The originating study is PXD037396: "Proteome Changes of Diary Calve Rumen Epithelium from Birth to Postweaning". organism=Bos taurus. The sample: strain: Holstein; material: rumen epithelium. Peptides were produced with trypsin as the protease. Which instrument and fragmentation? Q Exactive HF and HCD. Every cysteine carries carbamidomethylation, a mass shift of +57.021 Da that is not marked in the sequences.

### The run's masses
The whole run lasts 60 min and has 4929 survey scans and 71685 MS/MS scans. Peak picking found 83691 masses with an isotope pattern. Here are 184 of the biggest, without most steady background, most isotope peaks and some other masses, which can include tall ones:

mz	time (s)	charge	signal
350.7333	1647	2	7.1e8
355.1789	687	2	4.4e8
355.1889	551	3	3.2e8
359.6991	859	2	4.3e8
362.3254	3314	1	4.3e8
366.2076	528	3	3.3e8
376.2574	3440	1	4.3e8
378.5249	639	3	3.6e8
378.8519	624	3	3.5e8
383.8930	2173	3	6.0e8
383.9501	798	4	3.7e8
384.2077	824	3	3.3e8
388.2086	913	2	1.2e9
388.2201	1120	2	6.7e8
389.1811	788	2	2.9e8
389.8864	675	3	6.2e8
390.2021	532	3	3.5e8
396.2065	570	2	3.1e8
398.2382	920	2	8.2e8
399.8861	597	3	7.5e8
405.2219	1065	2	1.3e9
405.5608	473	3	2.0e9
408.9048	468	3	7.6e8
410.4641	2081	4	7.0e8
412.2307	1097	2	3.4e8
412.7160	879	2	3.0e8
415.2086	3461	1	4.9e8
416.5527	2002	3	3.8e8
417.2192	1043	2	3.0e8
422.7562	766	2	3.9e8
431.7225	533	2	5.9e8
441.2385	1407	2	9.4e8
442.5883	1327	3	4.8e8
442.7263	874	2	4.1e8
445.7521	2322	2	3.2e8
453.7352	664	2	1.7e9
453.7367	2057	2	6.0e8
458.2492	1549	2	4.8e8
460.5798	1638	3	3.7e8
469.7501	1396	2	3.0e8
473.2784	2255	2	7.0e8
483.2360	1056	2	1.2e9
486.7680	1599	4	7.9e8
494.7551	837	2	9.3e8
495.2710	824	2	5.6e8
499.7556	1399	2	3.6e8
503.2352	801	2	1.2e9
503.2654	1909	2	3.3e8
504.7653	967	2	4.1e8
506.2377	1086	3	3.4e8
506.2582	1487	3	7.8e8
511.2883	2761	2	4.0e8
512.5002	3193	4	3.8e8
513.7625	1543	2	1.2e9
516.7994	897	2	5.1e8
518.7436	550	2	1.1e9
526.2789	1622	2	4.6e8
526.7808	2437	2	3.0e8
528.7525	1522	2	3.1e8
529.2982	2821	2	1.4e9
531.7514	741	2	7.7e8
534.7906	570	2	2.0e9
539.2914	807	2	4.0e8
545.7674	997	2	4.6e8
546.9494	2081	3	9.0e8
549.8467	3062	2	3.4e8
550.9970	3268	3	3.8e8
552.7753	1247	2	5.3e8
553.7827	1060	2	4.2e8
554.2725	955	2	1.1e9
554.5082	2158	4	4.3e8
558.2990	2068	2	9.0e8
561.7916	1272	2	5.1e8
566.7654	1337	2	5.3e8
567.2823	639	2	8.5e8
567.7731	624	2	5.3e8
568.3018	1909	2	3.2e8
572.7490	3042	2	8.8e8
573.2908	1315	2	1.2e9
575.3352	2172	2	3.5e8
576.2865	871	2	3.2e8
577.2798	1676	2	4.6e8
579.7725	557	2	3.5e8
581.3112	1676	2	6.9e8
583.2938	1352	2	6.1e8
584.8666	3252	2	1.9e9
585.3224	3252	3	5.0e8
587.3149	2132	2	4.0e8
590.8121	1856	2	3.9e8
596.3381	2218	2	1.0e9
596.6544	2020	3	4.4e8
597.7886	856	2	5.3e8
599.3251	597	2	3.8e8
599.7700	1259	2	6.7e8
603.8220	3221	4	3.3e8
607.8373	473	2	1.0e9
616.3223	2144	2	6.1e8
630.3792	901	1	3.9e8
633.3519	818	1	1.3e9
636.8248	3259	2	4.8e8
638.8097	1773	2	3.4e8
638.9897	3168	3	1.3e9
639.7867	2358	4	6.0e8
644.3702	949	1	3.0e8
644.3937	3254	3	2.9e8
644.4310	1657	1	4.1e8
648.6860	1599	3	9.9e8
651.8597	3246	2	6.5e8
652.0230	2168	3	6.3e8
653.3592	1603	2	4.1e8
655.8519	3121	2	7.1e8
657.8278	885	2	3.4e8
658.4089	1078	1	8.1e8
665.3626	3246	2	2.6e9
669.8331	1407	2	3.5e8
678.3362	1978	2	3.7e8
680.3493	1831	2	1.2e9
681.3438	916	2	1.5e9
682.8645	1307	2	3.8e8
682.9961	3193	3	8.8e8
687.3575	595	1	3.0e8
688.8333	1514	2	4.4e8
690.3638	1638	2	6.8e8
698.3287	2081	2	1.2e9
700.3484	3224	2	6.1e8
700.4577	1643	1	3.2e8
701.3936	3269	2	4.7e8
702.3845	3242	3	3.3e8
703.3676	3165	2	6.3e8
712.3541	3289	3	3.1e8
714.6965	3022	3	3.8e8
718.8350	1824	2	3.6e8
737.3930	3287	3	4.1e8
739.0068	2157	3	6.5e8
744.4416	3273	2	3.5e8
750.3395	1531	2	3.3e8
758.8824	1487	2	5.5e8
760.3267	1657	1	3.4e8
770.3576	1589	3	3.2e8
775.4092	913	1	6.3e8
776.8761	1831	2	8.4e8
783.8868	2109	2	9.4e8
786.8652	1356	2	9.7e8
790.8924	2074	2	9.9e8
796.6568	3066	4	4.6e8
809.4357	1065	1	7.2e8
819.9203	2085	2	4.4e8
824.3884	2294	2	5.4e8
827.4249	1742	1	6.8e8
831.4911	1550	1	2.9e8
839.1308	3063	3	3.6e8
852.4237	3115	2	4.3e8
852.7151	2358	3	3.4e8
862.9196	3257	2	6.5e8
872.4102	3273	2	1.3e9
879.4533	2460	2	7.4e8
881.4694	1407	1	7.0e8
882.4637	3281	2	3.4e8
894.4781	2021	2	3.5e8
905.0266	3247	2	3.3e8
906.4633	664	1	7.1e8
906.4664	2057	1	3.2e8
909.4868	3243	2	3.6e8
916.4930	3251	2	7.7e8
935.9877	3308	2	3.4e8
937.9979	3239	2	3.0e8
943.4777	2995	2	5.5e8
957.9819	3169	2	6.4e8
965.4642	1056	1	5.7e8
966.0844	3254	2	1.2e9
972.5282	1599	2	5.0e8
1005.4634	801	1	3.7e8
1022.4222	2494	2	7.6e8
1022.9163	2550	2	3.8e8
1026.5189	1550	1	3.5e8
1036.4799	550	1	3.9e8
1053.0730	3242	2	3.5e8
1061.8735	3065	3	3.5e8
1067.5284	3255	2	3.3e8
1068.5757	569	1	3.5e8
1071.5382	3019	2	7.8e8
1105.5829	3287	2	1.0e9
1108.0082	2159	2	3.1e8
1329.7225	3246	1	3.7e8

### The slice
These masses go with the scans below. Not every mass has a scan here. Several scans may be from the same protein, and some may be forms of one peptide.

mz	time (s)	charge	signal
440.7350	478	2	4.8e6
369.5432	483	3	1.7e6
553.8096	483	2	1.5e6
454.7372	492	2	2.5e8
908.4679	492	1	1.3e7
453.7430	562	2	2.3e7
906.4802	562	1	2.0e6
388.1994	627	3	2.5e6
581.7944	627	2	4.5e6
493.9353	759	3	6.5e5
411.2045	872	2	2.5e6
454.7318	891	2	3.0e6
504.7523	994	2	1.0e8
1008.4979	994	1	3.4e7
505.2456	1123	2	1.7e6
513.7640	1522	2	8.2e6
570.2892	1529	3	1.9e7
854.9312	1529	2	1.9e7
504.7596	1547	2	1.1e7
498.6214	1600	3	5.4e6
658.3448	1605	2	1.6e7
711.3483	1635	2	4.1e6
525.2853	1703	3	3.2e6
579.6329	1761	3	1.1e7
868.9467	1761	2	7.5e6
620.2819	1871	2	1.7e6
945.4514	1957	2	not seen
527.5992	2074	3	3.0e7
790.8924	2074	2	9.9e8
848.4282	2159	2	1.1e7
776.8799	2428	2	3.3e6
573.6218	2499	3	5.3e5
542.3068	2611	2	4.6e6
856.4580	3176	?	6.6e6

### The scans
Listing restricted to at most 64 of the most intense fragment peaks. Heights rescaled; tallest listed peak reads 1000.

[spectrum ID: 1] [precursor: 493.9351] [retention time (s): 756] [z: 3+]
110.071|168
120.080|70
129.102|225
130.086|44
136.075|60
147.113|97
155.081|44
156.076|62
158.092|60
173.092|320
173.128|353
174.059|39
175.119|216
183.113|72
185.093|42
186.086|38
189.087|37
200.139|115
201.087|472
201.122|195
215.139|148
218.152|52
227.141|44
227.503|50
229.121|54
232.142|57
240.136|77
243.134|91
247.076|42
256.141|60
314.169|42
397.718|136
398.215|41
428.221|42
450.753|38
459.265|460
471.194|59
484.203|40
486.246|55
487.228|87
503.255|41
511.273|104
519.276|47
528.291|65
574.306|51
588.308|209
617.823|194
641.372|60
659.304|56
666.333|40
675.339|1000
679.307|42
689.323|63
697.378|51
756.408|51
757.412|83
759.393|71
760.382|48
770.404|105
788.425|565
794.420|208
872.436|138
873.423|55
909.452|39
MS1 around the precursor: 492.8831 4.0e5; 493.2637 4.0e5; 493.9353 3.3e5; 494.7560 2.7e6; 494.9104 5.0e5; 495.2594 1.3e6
Sequence: SILEKDPSVHQAR, probability 99%
Peak annotations: 173.128 = a2, 175.119 = y1, 794.420 = y7, 201.122 = b2, 617.823 = b11(2+), 110.071 = H immonium, 397.718 = y7(2+), 511.273 = y4, 183.113 = b2-H2O, 256.141 = y4(2+), 158.092 = y1-NH3, 697.378 = y6, 519.276 = y9(2+), 909.452 = y8

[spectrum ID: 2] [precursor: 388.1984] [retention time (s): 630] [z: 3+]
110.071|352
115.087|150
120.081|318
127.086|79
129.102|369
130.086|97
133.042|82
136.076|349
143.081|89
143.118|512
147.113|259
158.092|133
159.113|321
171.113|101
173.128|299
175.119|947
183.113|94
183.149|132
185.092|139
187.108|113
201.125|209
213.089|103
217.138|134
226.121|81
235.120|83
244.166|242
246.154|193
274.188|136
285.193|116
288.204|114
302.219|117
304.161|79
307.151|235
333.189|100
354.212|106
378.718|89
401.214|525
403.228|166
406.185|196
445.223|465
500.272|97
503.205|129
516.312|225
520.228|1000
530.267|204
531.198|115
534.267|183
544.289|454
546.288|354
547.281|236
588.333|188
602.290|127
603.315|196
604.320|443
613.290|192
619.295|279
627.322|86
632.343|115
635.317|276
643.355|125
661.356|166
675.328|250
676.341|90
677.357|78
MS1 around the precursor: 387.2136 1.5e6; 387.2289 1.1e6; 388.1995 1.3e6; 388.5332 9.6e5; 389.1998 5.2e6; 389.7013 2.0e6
Sequence: KGVCVVNCAR, probability 99%
Peak annotations: 520.228 = y4, 175.119 = y1, 445.223 = b4, 544.289 = b5, 619.295 = y5, 406.185 = y3, 246.154 = y2, 158.092 = y1-NH3, 503.205 = y4-NH3, 643.355 = b6, 285.193 = b3, 133.042 = C(cam) immonium

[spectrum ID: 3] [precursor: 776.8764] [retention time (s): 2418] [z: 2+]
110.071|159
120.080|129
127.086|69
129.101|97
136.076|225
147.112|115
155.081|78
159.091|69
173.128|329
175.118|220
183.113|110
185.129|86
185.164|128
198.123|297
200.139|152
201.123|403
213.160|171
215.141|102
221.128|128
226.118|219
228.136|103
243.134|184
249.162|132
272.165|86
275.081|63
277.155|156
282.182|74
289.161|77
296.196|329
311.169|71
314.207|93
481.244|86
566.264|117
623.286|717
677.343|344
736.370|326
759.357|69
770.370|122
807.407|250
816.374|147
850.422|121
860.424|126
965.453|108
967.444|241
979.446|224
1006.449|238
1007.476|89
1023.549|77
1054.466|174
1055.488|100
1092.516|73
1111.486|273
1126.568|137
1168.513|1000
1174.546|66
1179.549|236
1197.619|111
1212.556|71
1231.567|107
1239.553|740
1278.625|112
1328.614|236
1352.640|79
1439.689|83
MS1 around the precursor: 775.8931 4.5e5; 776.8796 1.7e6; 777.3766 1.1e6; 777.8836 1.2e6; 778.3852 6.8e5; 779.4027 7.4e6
Sequence: ISIAGGSCAIGGGYGGR, probability 99%
Peak annotations: 1168.513 = y13, 1239.553 = y14, 623.286 = y7, 201.123 = b2, 296.196 = b3-H2O, 173.128 = a2, 736.370 = y8, 1111.486 = y12, 807.407 = y9, 967.444 = y10, 136.076 = Y immonium, 175.118 = y1, 1054.466 = y11, 566.264 = y6, 183.113 = b2-H2O, 314.207 = b3, 185.129 = IA internal, 1352.640 = y15, 289.161 = y3

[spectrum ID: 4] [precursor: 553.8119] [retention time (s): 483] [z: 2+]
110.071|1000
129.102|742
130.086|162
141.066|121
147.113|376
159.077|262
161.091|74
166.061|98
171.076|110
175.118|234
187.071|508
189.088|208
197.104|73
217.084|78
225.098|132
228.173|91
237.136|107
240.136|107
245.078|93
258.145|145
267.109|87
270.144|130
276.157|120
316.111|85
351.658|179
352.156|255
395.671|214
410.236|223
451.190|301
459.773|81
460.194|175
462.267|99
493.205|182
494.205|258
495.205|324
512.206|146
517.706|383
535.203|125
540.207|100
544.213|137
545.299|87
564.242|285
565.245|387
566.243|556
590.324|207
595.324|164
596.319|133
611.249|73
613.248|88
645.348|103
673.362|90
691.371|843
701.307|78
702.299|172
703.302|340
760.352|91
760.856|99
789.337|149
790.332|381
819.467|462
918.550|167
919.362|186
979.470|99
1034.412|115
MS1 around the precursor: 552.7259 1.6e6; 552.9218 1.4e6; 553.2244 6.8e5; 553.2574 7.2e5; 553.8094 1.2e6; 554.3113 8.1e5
Sequence: STVKTQSISR, probability 99%
Peak annotations: 691.371 = y6, 819.467 = y7, 175.118 = y1, 410.236 = y7(2+), 189.088 = b2, 590.324 = y5, 270.144 = b3-H2O, 171.076 = b2-H2O, 645.348 = b6, 462.267 = y4, 673.362 = y6-H2O, 545.299 = precursor-NH3(2+), 459.773 = y8(2+), 161.091 = a2

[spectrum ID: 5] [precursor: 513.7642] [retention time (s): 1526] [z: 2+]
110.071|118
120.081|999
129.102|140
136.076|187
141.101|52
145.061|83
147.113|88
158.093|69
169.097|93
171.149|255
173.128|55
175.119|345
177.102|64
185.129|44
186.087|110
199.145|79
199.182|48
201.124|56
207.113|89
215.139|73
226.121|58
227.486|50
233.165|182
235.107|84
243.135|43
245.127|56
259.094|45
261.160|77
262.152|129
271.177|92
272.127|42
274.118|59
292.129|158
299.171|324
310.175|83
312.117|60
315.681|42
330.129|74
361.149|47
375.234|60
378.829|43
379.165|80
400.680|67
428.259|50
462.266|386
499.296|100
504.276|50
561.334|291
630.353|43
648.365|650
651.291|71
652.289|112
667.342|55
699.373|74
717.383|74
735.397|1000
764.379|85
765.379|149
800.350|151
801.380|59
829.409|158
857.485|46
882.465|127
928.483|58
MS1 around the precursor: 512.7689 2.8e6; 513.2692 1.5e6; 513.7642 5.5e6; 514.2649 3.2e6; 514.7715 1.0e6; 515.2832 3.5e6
Sequence: SGFSSVSLSR, probability 99%
Peak annotations: 735.397 = y7, 120.081 = F immonium, 648.365 = y6, 462.266 = y4, 175.119 = y1, 561.334 = y5, 292.129 = b3, 765.379 = b8, 262.152 = y2, 882.465 = y8, 652.289 = b7, 207.113 = FS-CO internal, 235.107 = FS internal, 145.061 = b2, 379.165 = b4, 717.383 = y7-H2O, 158.093 = y1-NH3, 375.234 = y3, 274.118 = b3-H2O, 201.124 = SL internal, 245.127 = y2-NH3, 173.128 = SL-CO internal, 361.149 = b4-H2O, 630.353 = y6-H2O, 315.681 = y6-H2O(2+)

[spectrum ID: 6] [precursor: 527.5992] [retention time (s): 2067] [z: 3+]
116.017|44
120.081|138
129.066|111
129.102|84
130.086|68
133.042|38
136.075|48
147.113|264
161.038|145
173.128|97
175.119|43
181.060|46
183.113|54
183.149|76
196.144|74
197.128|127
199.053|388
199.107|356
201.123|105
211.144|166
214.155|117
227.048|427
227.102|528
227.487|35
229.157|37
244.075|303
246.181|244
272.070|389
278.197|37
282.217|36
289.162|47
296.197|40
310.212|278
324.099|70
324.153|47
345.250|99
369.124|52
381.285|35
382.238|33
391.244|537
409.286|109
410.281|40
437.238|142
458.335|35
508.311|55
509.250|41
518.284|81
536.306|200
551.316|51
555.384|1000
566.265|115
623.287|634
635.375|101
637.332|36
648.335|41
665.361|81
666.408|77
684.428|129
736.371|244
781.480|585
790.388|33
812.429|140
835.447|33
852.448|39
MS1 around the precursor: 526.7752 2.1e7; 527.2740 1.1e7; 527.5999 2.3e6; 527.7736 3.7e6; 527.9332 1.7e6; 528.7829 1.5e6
Sequence: ISIAGGSCVIGGGYGGR, probability 99%
Peak annotations: 623.287 = y7, 736.371 = y8, 566.265 = y6, 201.123 = b2, 173.128 = a2, 183.113 = b2-H2O, 136.075 = Y immonium, 289.162 = y3, 175.119 = y1, 509.250 = y5, 296.197 = b3-H2O, 133.042 = C(cam) immonium, 835.447 = y9

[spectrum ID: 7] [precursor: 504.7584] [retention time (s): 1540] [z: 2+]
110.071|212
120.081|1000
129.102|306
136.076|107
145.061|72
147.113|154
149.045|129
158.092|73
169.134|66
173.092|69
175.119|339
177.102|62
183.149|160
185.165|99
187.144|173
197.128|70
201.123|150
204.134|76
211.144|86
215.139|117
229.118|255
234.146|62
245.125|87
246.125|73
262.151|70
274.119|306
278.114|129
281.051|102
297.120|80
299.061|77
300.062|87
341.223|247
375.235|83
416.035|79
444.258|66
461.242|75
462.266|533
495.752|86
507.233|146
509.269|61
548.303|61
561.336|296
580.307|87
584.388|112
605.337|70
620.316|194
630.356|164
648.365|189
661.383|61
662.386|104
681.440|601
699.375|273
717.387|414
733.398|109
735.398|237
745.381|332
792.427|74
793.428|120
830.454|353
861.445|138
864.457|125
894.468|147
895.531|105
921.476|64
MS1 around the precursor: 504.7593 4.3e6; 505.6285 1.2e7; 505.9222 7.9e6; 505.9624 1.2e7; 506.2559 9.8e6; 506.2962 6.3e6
Sequence: SGFSS(-h2o)VSLSR, probability 45% or SGFS(-h2o)SVSLSR, probability 45%
The doubt is over which residue is modified.
Peak annotations, taking the likeliest candidate: 120.081 = F immonium, 462.266 = y4, 717.387 = y7, 175.119 = y1, 274.119 = b3-H2O, 561.336 = y5, 699.375 = y7-H2O, 630.356 = y6, 864.457 = y8, 245.125 = y2-NH3, 495.752 = precursor-H2O(2+), 375.235 = y3, 461.242 = y9(2+), 158.092 = y1-NH3, 145.061 = b2, 262.151 = y2, 444.258 = y4-H2O, 921.476 = y9

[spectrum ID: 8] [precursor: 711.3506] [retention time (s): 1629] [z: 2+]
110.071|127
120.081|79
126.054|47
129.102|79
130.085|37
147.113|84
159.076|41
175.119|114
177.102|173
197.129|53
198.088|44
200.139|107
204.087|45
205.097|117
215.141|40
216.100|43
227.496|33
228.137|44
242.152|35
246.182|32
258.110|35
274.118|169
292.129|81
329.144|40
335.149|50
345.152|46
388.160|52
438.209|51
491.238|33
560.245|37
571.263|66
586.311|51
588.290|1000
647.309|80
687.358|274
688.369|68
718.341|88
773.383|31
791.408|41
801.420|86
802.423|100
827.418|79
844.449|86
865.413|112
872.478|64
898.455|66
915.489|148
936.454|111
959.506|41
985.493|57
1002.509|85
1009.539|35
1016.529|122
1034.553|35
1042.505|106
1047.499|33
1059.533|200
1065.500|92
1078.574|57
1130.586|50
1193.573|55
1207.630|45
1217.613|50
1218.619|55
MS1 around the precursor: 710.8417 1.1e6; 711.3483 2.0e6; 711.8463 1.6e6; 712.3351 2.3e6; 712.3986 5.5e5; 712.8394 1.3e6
Sequence: GFSAGSAR(cit)VPGVCR, probability 90%
Peak annotations: 588.290 = y5, 687.358 = y6, 1059.533 = y10, 177.102 = a2, 274.118 = b3-H2O, 915.489 = y8, 205.097 = b2, 175.119 = y1, 1042.505 = y10-NH3, 844.449 = y7, 1002.509 = y9, 292.129 = b3, 827.418 = y7-NH3, 120.081 = F immonium, 898.455 = y8-NH3, 571.263 = y5-NH3, 985.493 = y9-NH3, 1218.619 = y12 M+1, 197.129 = VP internal, 335.149 = y2, 1130.586 = y11, 1217.613 = y12, 345.152 = b4-H2O, 159.076 = SA internal, 560.245 = b7-H2O, 491.238 = y4

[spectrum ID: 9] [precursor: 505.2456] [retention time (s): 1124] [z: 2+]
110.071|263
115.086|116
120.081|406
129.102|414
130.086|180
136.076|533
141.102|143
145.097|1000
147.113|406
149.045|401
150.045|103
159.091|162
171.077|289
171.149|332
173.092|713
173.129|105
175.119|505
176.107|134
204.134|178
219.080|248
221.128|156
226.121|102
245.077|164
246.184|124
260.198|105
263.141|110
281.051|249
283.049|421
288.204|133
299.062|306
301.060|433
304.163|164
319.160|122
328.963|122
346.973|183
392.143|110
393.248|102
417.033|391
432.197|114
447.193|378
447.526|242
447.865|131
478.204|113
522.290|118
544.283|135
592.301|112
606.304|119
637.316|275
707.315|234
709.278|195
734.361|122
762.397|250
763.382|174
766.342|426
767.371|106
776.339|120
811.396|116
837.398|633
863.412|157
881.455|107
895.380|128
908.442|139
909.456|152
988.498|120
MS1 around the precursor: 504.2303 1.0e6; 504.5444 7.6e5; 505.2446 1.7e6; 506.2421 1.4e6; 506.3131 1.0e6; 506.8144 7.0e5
Sequence: TAAEN(deam)EFVK, probability 99%
Peak annotations: 145.097 = a2, 173.092 = b2, 837.398 = y7, 129.102 = y1-H2O, 120.081 = F immonium, 147.113 = y1, 637.316 = y5, 130.086 = y1-NH3, 908.442 = y8, 246.184 = y2, 319.160 = y5(2+), 522.290 = y4, 392.143 = N(deam)EF internal, 226.121 = b3-H2O, 393.248 = y3

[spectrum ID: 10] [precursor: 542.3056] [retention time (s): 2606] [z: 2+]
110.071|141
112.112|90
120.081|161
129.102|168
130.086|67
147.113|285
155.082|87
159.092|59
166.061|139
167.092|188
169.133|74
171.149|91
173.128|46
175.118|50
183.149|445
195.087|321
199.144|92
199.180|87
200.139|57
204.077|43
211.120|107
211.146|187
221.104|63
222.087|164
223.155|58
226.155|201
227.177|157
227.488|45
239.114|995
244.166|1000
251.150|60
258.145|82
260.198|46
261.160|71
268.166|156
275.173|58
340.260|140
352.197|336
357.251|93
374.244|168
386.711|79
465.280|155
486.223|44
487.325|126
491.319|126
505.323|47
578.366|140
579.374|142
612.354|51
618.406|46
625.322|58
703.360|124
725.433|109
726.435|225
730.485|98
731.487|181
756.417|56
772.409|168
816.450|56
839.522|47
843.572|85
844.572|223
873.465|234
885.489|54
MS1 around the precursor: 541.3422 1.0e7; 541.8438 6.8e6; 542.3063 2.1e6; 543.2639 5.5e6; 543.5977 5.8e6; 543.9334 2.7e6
Sequence: (+26)-LAGLEDALQK, probability 85% or none of these, probability 15%
Peak annotations: 183.149 = a2, 147.113 = y1, 873.465 = y8, 211.146 = b2, 129.102 = y1-H2O, 268.166 = b3, 703.360 = y6, 112.112 = a1, 258.145 = y2-NH3, 130.086 = y1-NH3, 625.322 = b6, 275.173 = y2, 816.450 = y7

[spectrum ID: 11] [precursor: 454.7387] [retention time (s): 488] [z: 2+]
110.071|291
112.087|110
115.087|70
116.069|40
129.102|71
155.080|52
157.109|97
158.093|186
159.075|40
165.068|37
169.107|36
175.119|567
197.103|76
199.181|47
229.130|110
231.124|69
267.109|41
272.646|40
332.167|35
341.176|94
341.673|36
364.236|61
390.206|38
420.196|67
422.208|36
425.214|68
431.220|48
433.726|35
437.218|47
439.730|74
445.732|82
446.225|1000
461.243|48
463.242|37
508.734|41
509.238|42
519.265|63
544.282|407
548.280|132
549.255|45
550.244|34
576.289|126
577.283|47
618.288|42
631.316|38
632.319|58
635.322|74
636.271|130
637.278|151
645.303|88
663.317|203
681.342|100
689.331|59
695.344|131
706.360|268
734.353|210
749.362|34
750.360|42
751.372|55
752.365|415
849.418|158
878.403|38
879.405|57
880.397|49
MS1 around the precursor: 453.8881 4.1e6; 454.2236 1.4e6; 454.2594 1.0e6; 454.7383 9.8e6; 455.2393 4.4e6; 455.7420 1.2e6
Sequence: RGFSAGSAR, probability 99%
Peak annotations: 446.225 = precursor-NH3(2+), 175.119 = y1, 752.365 = y8, 706.360 = a8, 734.353 = b8, 663.317 = b7, 158.093 = y1-NH3, 548.280 = y6, 695.344 = y7, 576.289 = b6, 229.130 = y2-NH3, 112.087 = R-NH3 immonium, 157.109 = y1-H2O, 645.303 = b7-H2O, 445.732 = precursor-H2O(2+), 197.103 = b2-NH3, 635.322 = a7, 231.124 = y5(2+), 519.265 = b5, 461.243 = y5, 159.075 = SA internal, 390.206 = y4, 332.167 = b7(2+)

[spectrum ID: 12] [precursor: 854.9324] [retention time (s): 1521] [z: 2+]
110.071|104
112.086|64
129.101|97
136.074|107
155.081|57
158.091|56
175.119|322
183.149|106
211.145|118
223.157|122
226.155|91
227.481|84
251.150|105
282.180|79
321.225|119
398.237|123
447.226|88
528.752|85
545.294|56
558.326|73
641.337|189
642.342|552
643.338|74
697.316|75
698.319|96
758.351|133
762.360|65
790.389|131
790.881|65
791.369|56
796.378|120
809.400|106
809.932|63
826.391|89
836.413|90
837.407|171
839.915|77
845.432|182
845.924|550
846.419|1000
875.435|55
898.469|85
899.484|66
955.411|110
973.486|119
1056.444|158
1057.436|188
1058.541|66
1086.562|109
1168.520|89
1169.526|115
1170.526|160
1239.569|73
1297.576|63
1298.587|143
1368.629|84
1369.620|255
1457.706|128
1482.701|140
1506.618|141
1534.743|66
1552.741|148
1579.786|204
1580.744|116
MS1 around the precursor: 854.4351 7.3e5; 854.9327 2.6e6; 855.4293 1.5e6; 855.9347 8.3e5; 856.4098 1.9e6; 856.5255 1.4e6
Relative to scan 3, this peptide measures about 156.11 Da heavier. Recurring here: scan 3's y1, y13 and y14.
Sequence: RISIAGGSCAIGGGYGGR, probability 90%
Peak annotations: 846.419 = precursor-NH3(2+), 845.924 = precursor-H2O(2+), 175.119 = y1, 1552.741 = y17, 790.389 = y9-NH3, 973.486 = b10, 1086.562 = b11, 136.074 = Y immonium, 1168.520 = y13, 1239.569 = y14, 1534.743 = b17, 112.086 = R-NH3 immonium, 158.091 = y1-NH3
Probably co-isolated: KPLAQLTEEETYER, charge 2, m/z 853.93; its peaks: 226.155 = b2, 697.316 = y5, 1056.444 = y8, 1169.526 = y9, 1368.629 = y11

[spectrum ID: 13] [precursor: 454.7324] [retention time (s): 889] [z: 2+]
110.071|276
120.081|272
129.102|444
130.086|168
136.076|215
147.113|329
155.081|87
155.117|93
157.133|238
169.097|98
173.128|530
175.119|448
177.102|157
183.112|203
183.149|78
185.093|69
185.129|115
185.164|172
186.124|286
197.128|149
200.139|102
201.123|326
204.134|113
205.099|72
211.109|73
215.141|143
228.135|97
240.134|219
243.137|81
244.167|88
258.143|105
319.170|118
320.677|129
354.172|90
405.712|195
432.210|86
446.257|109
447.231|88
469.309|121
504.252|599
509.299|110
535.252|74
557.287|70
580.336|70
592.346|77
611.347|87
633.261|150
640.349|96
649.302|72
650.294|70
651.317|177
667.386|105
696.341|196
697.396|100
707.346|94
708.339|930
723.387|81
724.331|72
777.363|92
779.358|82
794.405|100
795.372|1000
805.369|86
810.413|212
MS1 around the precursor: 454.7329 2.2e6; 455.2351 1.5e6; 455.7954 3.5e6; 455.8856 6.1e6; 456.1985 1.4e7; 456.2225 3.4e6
Sequence: LSGFGQSGR, probability 99%
Peak annotations: 795.372 = y8, 708.339 = y7, 504.252 = y5, 173.128 = a2, 175.119 = y1, 201.123 = b2, 120.081 = F immonium, 240.134 = b3-H2O, 183.112 = b2-H2O, 651.317 = y6, 319.170 = y3, 258.143 = b3, 777.363 = y8-H2O, 447.231 = y4

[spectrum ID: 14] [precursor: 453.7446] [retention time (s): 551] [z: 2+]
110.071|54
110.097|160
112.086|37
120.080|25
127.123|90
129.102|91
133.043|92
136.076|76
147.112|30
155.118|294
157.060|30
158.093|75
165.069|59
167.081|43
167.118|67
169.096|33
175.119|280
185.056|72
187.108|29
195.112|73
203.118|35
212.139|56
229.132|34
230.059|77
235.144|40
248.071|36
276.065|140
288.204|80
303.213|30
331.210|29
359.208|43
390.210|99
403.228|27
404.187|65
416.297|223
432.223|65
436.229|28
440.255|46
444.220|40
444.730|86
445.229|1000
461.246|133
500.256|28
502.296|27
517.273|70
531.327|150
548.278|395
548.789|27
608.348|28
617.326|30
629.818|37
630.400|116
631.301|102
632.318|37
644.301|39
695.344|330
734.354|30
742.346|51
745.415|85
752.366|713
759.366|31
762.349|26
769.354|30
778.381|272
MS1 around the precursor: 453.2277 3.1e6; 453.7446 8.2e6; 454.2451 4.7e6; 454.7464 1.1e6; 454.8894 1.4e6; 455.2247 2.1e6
Sequence: (+26)-KGFSAGSAR, probability 90%
Peak annotations: 445.229 = precursor-NH3(2+), 752.366 = y8, 548.278 = y6, 695.344 = y7, 155.118 = b1, 175.119 = y1, 461.246 = y5, 390.210 = y4, 127.123 = a1, 158.093 = y1-NH3, 195.112 = b2-NH3, 517.273 = b5, 212.139 = b2, 359.208 = b3, 444.220 = y5-NH3, 644.301 = b7-NH3, 112.086 = R-NH3 immonium, 229.132 = y2-NH3, 734.354 = y8-H2O, 331.210 = a3, 120.080 = F immonium

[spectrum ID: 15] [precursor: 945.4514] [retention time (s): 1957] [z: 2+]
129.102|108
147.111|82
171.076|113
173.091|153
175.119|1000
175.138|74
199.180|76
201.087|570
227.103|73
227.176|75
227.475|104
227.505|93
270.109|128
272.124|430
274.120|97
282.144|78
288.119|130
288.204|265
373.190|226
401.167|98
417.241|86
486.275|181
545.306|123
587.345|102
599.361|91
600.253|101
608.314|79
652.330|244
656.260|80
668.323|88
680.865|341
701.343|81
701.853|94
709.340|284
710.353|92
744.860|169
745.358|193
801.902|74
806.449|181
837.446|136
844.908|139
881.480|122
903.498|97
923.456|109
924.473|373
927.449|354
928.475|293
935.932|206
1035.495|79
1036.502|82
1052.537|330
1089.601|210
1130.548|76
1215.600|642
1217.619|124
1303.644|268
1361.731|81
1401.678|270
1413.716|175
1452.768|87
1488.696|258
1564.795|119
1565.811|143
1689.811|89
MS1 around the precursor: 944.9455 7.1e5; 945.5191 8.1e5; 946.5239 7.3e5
Sequence: AEAESWYQSKYEELR selected as M+1, probability 90%
Peak annotations: 175.119 = y1, 1215.600 = y9, 201.087 = b2, 272.124 = b3, 924.473 = y7, 1052.537 = y8, 1401.678 = y10, 288.204 = y2, 935.932 = precursor-H2O(2+), 745.358 = y11(2+) M+1, 744.860 = y11(2+), 173.091 = a2, 837.446 = y6, 288.119 = AES internal, 270.109 = AES-H2O internal, 401.167 = b4, 274.120 = SW internal, 417.241 = y3, 701.343 = y10(2+)

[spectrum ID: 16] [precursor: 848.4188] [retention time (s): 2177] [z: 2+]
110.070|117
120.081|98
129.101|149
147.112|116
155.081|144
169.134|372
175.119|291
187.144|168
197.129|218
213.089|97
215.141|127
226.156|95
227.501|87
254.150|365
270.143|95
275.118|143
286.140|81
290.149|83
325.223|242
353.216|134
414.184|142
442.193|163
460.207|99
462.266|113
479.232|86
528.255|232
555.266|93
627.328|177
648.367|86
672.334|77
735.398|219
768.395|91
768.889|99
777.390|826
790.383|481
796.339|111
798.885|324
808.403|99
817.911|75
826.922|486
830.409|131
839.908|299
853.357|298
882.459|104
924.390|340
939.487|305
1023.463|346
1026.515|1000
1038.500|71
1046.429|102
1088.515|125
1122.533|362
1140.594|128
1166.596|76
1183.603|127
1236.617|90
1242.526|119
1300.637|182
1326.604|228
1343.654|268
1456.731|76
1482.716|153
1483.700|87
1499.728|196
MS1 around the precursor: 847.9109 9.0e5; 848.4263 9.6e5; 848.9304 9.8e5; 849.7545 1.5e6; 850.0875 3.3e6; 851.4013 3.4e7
Compared with scan 5, the neutral mass is about 669.31 Da heavier. The peaks in common include scan 5's y1, y4, y6, y7 and y8.
Sequence: VPGVCR(cit)SGFSSVSLSR, probability 90%
Peak annotations: 1026.515 = y10, 790.383 = y15-NH3(2+), 169.134 = a2, 254.150 = b3, 798.885 = y15(2+), 939.487 = y9, 839.908 = precursor-NH3(2+), 175.119 = y1, 1343.654 = y12, 325.223 = a4, 1326.604 = y12-NH3, 735.398 = y7, 197.129 = b2, 1499.728 = y14, 1482.716 = y14-NH3, 155.081 = PG internal, 353.216 = b4, 1183.603 = y11, 462.266 = y4, 882.459 = y8, 120.081 = F immonium, 226.156 = a3, 648.367 = y6, 672.334 = y12(2+), 1166.596 = y11-NH3

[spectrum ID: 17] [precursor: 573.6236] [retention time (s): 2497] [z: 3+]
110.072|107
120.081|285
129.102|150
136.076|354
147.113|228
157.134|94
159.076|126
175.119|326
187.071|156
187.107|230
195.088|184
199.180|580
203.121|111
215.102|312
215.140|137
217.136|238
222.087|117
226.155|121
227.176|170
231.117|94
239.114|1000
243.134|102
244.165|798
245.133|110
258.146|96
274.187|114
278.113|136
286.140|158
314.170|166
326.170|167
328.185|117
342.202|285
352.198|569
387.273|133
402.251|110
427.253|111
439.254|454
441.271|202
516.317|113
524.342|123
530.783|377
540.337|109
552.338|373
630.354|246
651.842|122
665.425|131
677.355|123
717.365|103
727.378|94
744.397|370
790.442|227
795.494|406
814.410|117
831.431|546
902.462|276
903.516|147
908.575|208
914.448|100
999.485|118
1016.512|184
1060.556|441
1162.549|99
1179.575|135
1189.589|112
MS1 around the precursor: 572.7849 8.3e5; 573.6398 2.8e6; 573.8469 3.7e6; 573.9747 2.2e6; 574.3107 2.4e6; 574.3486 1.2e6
Sequence: ADVMLEPFRPGVMEK, probability 90%
Peak annotations: 1060.556 = y9, 530.783 = y9(2+), 120.081 = F immonium, 147.113 = y1, 286.140 = b3, 187.071 = b2, 129.102 = y1-H2O, 159.076 = a2, 651.842 = y11(2+), 1189.589 = y10, 717.365 = y12(2+), 258.146 = a3

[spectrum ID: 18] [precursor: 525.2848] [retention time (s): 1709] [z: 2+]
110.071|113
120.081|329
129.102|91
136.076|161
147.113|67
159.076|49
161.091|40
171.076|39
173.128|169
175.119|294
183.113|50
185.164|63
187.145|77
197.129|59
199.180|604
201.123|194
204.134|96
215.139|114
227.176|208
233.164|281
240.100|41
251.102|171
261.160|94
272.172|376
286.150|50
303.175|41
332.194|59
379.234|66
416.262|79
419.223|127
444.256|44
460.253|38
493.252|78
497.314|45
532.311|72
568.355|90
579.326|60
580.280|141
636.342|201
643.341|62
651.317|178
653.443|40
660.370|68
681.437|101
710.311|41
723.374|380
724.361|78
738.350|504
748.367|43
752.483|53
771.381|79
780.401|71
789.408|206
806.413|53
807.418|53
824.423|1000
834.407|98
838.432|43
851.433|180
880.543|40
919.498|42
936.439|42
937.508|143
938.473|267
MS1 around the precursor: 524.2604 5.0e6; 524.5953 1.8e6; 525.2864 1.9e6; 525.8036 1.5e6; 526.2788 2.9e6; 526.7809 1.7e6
Sequence: FLEQLSGAGK, probability 99%
Peak annotations: 120.081 = F immonium, 233.164 = a2, 789.408 = y8, 419.223 = y5, 204.134 = y2, 261.160 = b2, 129.102 = y1-H2O, 532.311 = y6, 660.370 = y7, 147.113 = y1, 643.341 = y7-NH3, 332.194 = y4

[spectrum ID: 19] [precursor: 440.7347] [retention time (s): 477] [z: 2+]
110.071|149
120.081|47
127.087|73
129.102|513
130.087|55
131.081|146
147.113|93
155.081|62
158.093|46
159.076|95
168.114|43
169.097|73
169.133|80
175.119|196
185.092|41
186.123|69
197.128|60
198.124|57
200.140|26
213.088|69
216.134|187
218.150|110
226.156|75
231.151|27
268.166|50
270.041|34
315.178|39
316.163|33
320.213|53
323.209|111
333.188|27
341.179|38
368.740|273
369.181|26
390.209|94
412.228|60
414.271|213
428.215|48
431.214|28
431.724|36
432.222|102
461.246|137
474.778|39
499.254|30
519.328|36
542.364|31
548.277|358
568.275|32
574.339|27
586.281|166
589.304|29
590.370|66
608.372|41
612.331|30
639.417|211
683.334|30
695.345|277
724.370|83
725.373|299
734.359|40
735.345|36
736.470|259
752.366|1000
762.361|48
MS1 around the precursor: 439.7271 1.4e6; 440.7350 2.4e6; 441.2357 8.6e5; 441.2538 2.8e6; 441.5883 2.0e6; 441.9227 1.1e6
Against scan 14, this peptide measures about 26.02 Da lighter. Shared peaks include that scan's y1, y4, y5, y7 and y8. Shifted by that mass: that scan's b2 to 186.123, b3 to 333.188.
Sequence: KGFSAGSAR, probability 99%
Peak annotations: 752.366 = y8, 548.277 = b6, 695.345 = y7, 175.119 = y1, 461.246 = y5, 432.222 = precursor-NH3(2+), 390.209 = y4, 169.097 = b2-NH3, 186.123 = b2, 120.081 = F immonium, 158.093 = y1-NH3, 168.114 = b2-H2O, 734.359 = y8-H2O, 315.178 = b3-H2O, 431.724 = precursor-H2O(2+), 735.345 = y8-NH3, 316.163 = b3-NH3, 333.188 = b3

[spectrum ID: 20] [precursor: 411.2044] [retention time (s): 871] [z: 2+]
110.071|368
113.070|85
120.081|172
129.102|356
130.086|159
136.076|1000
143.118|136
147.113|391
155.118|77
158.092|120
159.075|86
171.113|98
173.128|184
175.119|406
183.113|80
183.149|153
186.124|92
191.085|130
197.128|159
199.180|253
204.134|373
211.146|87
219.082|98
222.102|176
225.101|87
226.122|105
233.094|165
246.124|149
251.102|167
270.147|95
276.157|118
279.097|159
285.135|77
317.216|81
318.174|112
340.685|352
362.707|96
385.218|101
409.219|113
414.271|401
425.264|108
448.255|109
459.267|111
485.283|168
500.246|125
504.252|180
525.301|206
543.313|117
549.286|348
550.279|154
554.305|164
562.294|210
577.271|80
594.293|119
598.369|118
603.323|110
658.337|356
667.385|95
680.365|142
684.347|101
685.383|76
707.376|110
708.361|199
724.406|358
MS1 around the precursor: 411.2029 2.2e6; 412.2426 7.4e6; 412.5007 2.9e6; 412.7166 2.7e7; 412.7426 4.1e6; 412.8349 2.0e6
Sequence: YDEPLGK, probability 90%
Peak annotations: 136.076 = Y immonium, 414.271 = y4, 147.113 = y1, 204.134 = y2, 129.102 = y1-H2O, 658.337 = y6, 525.301 = y5-H2O, 251.102 = a2, 279.097 = b2, 130.086 = y1-NH3, 543.313 = y5, 186.124 = y2-H2O, 317.216 = y3

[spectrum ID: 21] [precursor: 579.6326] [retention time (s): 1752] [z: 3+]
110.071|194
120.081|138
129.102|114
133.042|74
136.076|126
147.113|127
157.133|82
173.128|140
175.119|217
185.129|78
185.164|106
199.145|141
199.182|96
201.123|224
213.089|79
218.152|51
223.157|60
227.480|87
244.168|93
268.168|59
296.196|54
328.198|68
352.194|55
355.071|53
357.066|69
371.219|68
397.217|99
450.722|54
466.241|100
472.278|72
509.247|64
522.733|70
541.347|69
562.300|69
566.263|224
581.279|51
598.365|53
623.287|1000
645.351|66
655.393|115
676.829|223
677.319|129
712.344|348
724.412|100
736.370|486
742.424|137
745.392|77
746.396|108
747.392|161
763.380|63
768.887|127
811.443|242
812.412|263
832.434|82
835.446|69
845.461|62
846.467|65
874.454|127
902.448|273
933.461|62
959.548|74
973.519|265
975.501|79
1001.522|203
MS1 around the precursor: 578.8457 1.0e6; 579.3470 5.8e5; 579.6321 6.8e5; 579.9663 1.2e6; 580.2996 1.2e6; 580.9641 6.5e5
Compared with scan 6, the neutral mass is about 156.10 Da heavier. Shared peaks include scan 6's y1, y5, y6, y7, y8 and y9.
Sequence: RISIAGGSCVIGGGYGGR, probability 99%
Peak annotations: 623.287 = y7, 736.370 = y8, 902.448 = b9, 973.519 = a10, 566.263 = y6, 175.119 = y1, 1001.522 = b10, 742.424 = b8, 874.454 = a9, 136.076 = Y immonium, 655.393 = b7, 724.412 = b8-H2O, 133.042 = C(cam) immonium, 541.347 = b5, 835.446 = y9, 328.198 = b7(2+), 509.247 = y5, 598.365 = b6

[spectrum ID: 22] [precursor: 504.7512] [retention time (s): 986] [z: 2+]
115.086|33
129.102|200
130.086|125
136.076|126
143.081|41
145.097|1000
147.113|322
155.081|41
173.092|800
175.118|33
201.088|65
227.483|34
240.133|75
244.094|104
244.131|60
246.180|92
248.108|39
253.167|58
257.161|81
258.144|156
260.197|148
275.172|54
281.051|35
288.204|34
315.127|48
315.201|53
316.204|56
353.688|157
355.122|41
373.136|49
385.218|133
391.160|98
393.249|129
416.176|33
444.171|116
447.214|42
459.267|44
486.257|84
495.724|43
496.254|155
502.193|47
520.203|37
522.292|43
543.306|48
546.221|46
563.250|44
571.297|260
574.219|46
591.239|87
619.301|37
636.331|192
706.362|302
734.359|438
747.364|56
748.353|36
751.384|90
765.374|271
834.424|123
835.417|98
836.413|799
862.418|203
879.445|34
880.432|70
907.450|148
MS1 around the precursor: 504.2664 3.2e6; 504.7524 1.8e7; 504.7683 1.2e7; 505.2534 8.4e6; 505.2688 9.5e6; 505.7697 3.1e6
Relative to scan 9, this peptide measures about 0.99 Da lighter. The peaks in common include that scan's b2, y1, y2, y3 and y4. Moved by the same mass: scan 9's y5 to 636.331, y7 to 836.413, y8 to 907.450.
Sequence: TAAENEFVK, probability 99%
Peak annotations: 145.097 = a2, 173.092 = b2, 836.413 = y7, 147.113 = y1, 765.374 = y6, 129.102 = y1-H2O, 636.331 = y5, 907.450 = y8, 393.249 = y3, 130.086 = y1-NH3, 444.171 = AENE internal, 244.094 = EN internal, 391.160 = NEF internal, 246.180 = y2, 201.088 = AE internal, 244.131 = b3, 747.364 = y6-H2O, 373.136 = ENE internal, 315.127 = AEN internal, 522.292 = y4, 155.081 = b2-H2O, 355.122 = ENE-H2O internal, 143.081 = AA internal, 520.203 = ENEF internal, 619.301 = y5-NH3, 748.353 = y6-NH3, 115.086 = AA-CO internal
Probably co-isolated: IRDWYQK, charge 2, m/z 504.77; its peaks: 275.172 = y2, 385.218 = b3, 571.297 = b4, 734.359 = b5, 862.418 = b6

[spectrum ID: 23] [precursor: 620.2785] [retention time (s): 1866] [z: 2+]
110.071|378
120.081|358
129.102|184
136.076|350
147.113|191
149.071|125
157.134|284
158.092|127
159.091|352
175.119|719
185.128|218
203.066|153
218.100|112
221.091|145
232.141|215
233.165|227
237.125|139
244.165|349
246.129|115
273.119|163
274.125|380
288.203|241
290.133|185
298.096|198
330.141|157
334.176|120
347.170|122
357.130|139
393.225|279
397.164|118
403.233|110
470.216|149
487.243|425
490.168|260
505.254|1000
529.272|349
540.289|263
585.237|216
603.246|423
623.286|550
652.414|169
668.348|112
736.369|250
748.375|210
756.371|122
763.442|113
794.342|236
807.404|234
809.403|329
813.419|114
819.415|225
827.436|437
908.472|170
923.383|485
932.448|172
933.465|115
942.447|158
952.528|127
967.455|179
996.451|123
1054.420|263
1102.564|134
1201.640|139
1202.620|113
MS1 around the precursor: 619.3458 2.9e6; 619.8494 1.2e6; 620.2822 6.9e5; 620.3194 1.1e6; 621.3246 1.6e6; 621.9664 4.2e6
Compared with scan 3, the neutral mass is about 313.20 Da lighter. The peaks in common include scan 3's y1, y7, y8, y9 and y10.
Sequence: AGGSCAIGGGYGGR, probability 85% or none of these, probability 15%
Peak annotations: 175.119 = y1, 623.286 = y7, 136.076 = Y immonium, 736.369 = y8, 807.404 = y9, 232.141 = y2, 967.455 = y10, 273.119 = b4, 158.092 = a3

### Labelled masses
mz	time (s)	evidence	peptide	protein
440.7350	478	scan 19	KGFSAGSAR	KRT6A
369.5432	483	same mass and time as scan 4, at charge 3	STVKTQSISR	KRT6A
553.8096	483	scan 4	STVKTQSISR	KRT6A
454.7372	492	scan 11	RGFSAGSAR	a variant or close relative of KRT6A
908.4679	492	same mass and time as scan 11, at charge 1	RGFSAGSAR	a variant or close relative of KRT6A
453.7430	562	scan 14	(+26)-KGFSAGSAR	KRT6A
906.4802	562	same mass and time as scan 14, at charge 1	(+26)-KGFSAGSAR	KRT6A
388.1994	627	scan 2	KGVCVVNCAR	PHGDH
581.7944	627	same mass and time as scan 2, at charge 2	KGVCVVNCAR	PHGDH
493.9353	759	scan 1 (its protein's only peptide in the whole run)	SILEKDPSVHQAR	TTC1 (rests on one peptide)
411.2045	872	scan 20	YDEPLGK	-
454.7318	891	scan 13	LSGFGQSGR	AMACR
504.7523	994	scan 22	TAAENEFVK	a variant or close relative of KRT6A
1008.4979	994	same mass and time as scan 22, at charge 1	TAAENEFVK	a variant or close relative of KRT6A
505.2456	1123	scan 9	TAAEN(deam)EFVK	a variant or close relative of KRT6A
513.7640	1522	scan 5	SGFSSVSLSR	KRT6A
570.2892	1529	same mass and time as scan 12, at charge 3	RISIAGGSCAIGGGYGGR	KRT6A
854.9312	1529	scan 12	RISIAGGSCAIGGGYGGR	KRT6A
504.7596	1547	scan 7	SGFSS(-h2o)VSLSR (site uncertain)	KRT6A
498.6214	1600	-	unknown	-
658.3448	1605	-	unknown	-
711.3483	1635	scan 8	GFSAGSAR(cit)VPGVCR	KRT6A
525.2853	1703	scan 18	FLEQLSGAGK	PFKP
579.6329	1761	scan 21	RISIAGGSCVIGGGYGGR	a variant or close relative of KRT6A
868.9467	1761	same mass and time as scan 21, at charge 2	RISIAGGSCVIGGGYGGR	a variant or close relative of KRT6A
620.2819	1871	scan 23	AGGSCAIGGGYGGR	KRT6A
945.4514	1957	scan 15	AEAESWYQSKYEELR selected as M+1	a variant or close relative of KRT6A
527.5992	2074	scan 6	ISIAGGSCVIGGGYGGR	a variant or close relative of KRT6A
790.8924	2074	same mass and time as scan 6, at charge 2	ISIAGGSCVIGGGYGGR	a variant or close relative of KRT6A
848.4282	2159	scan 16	VPGVCR(cit)SGFSSVSLSR	KRT6A
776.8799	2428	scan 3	ISIAGGSCAIGGGYGGR	KRT6A
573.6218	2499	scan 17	ADVMLEPFRPGVMEK	AMACR
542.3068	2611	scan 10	(+26)-LAGLEDALQK	a variant or close relative of KRT6A
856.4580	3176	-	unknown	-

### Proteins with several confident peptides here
- Scans 3, 4, 5, 6, 7, 8, 9, 10, 11, 12, 14, 15, 16, 19, 21, 22 and 23: 14 peptides of KRT6A protein (KRT6A, A4FV94) or of its close relatives.
- Scans 13 and 17: 2 peptides of Alpha-methylacyl-CoA racemase (AMACR, Q148I9). These scans cover residues 72-86 and 106-114 of its 381 residues.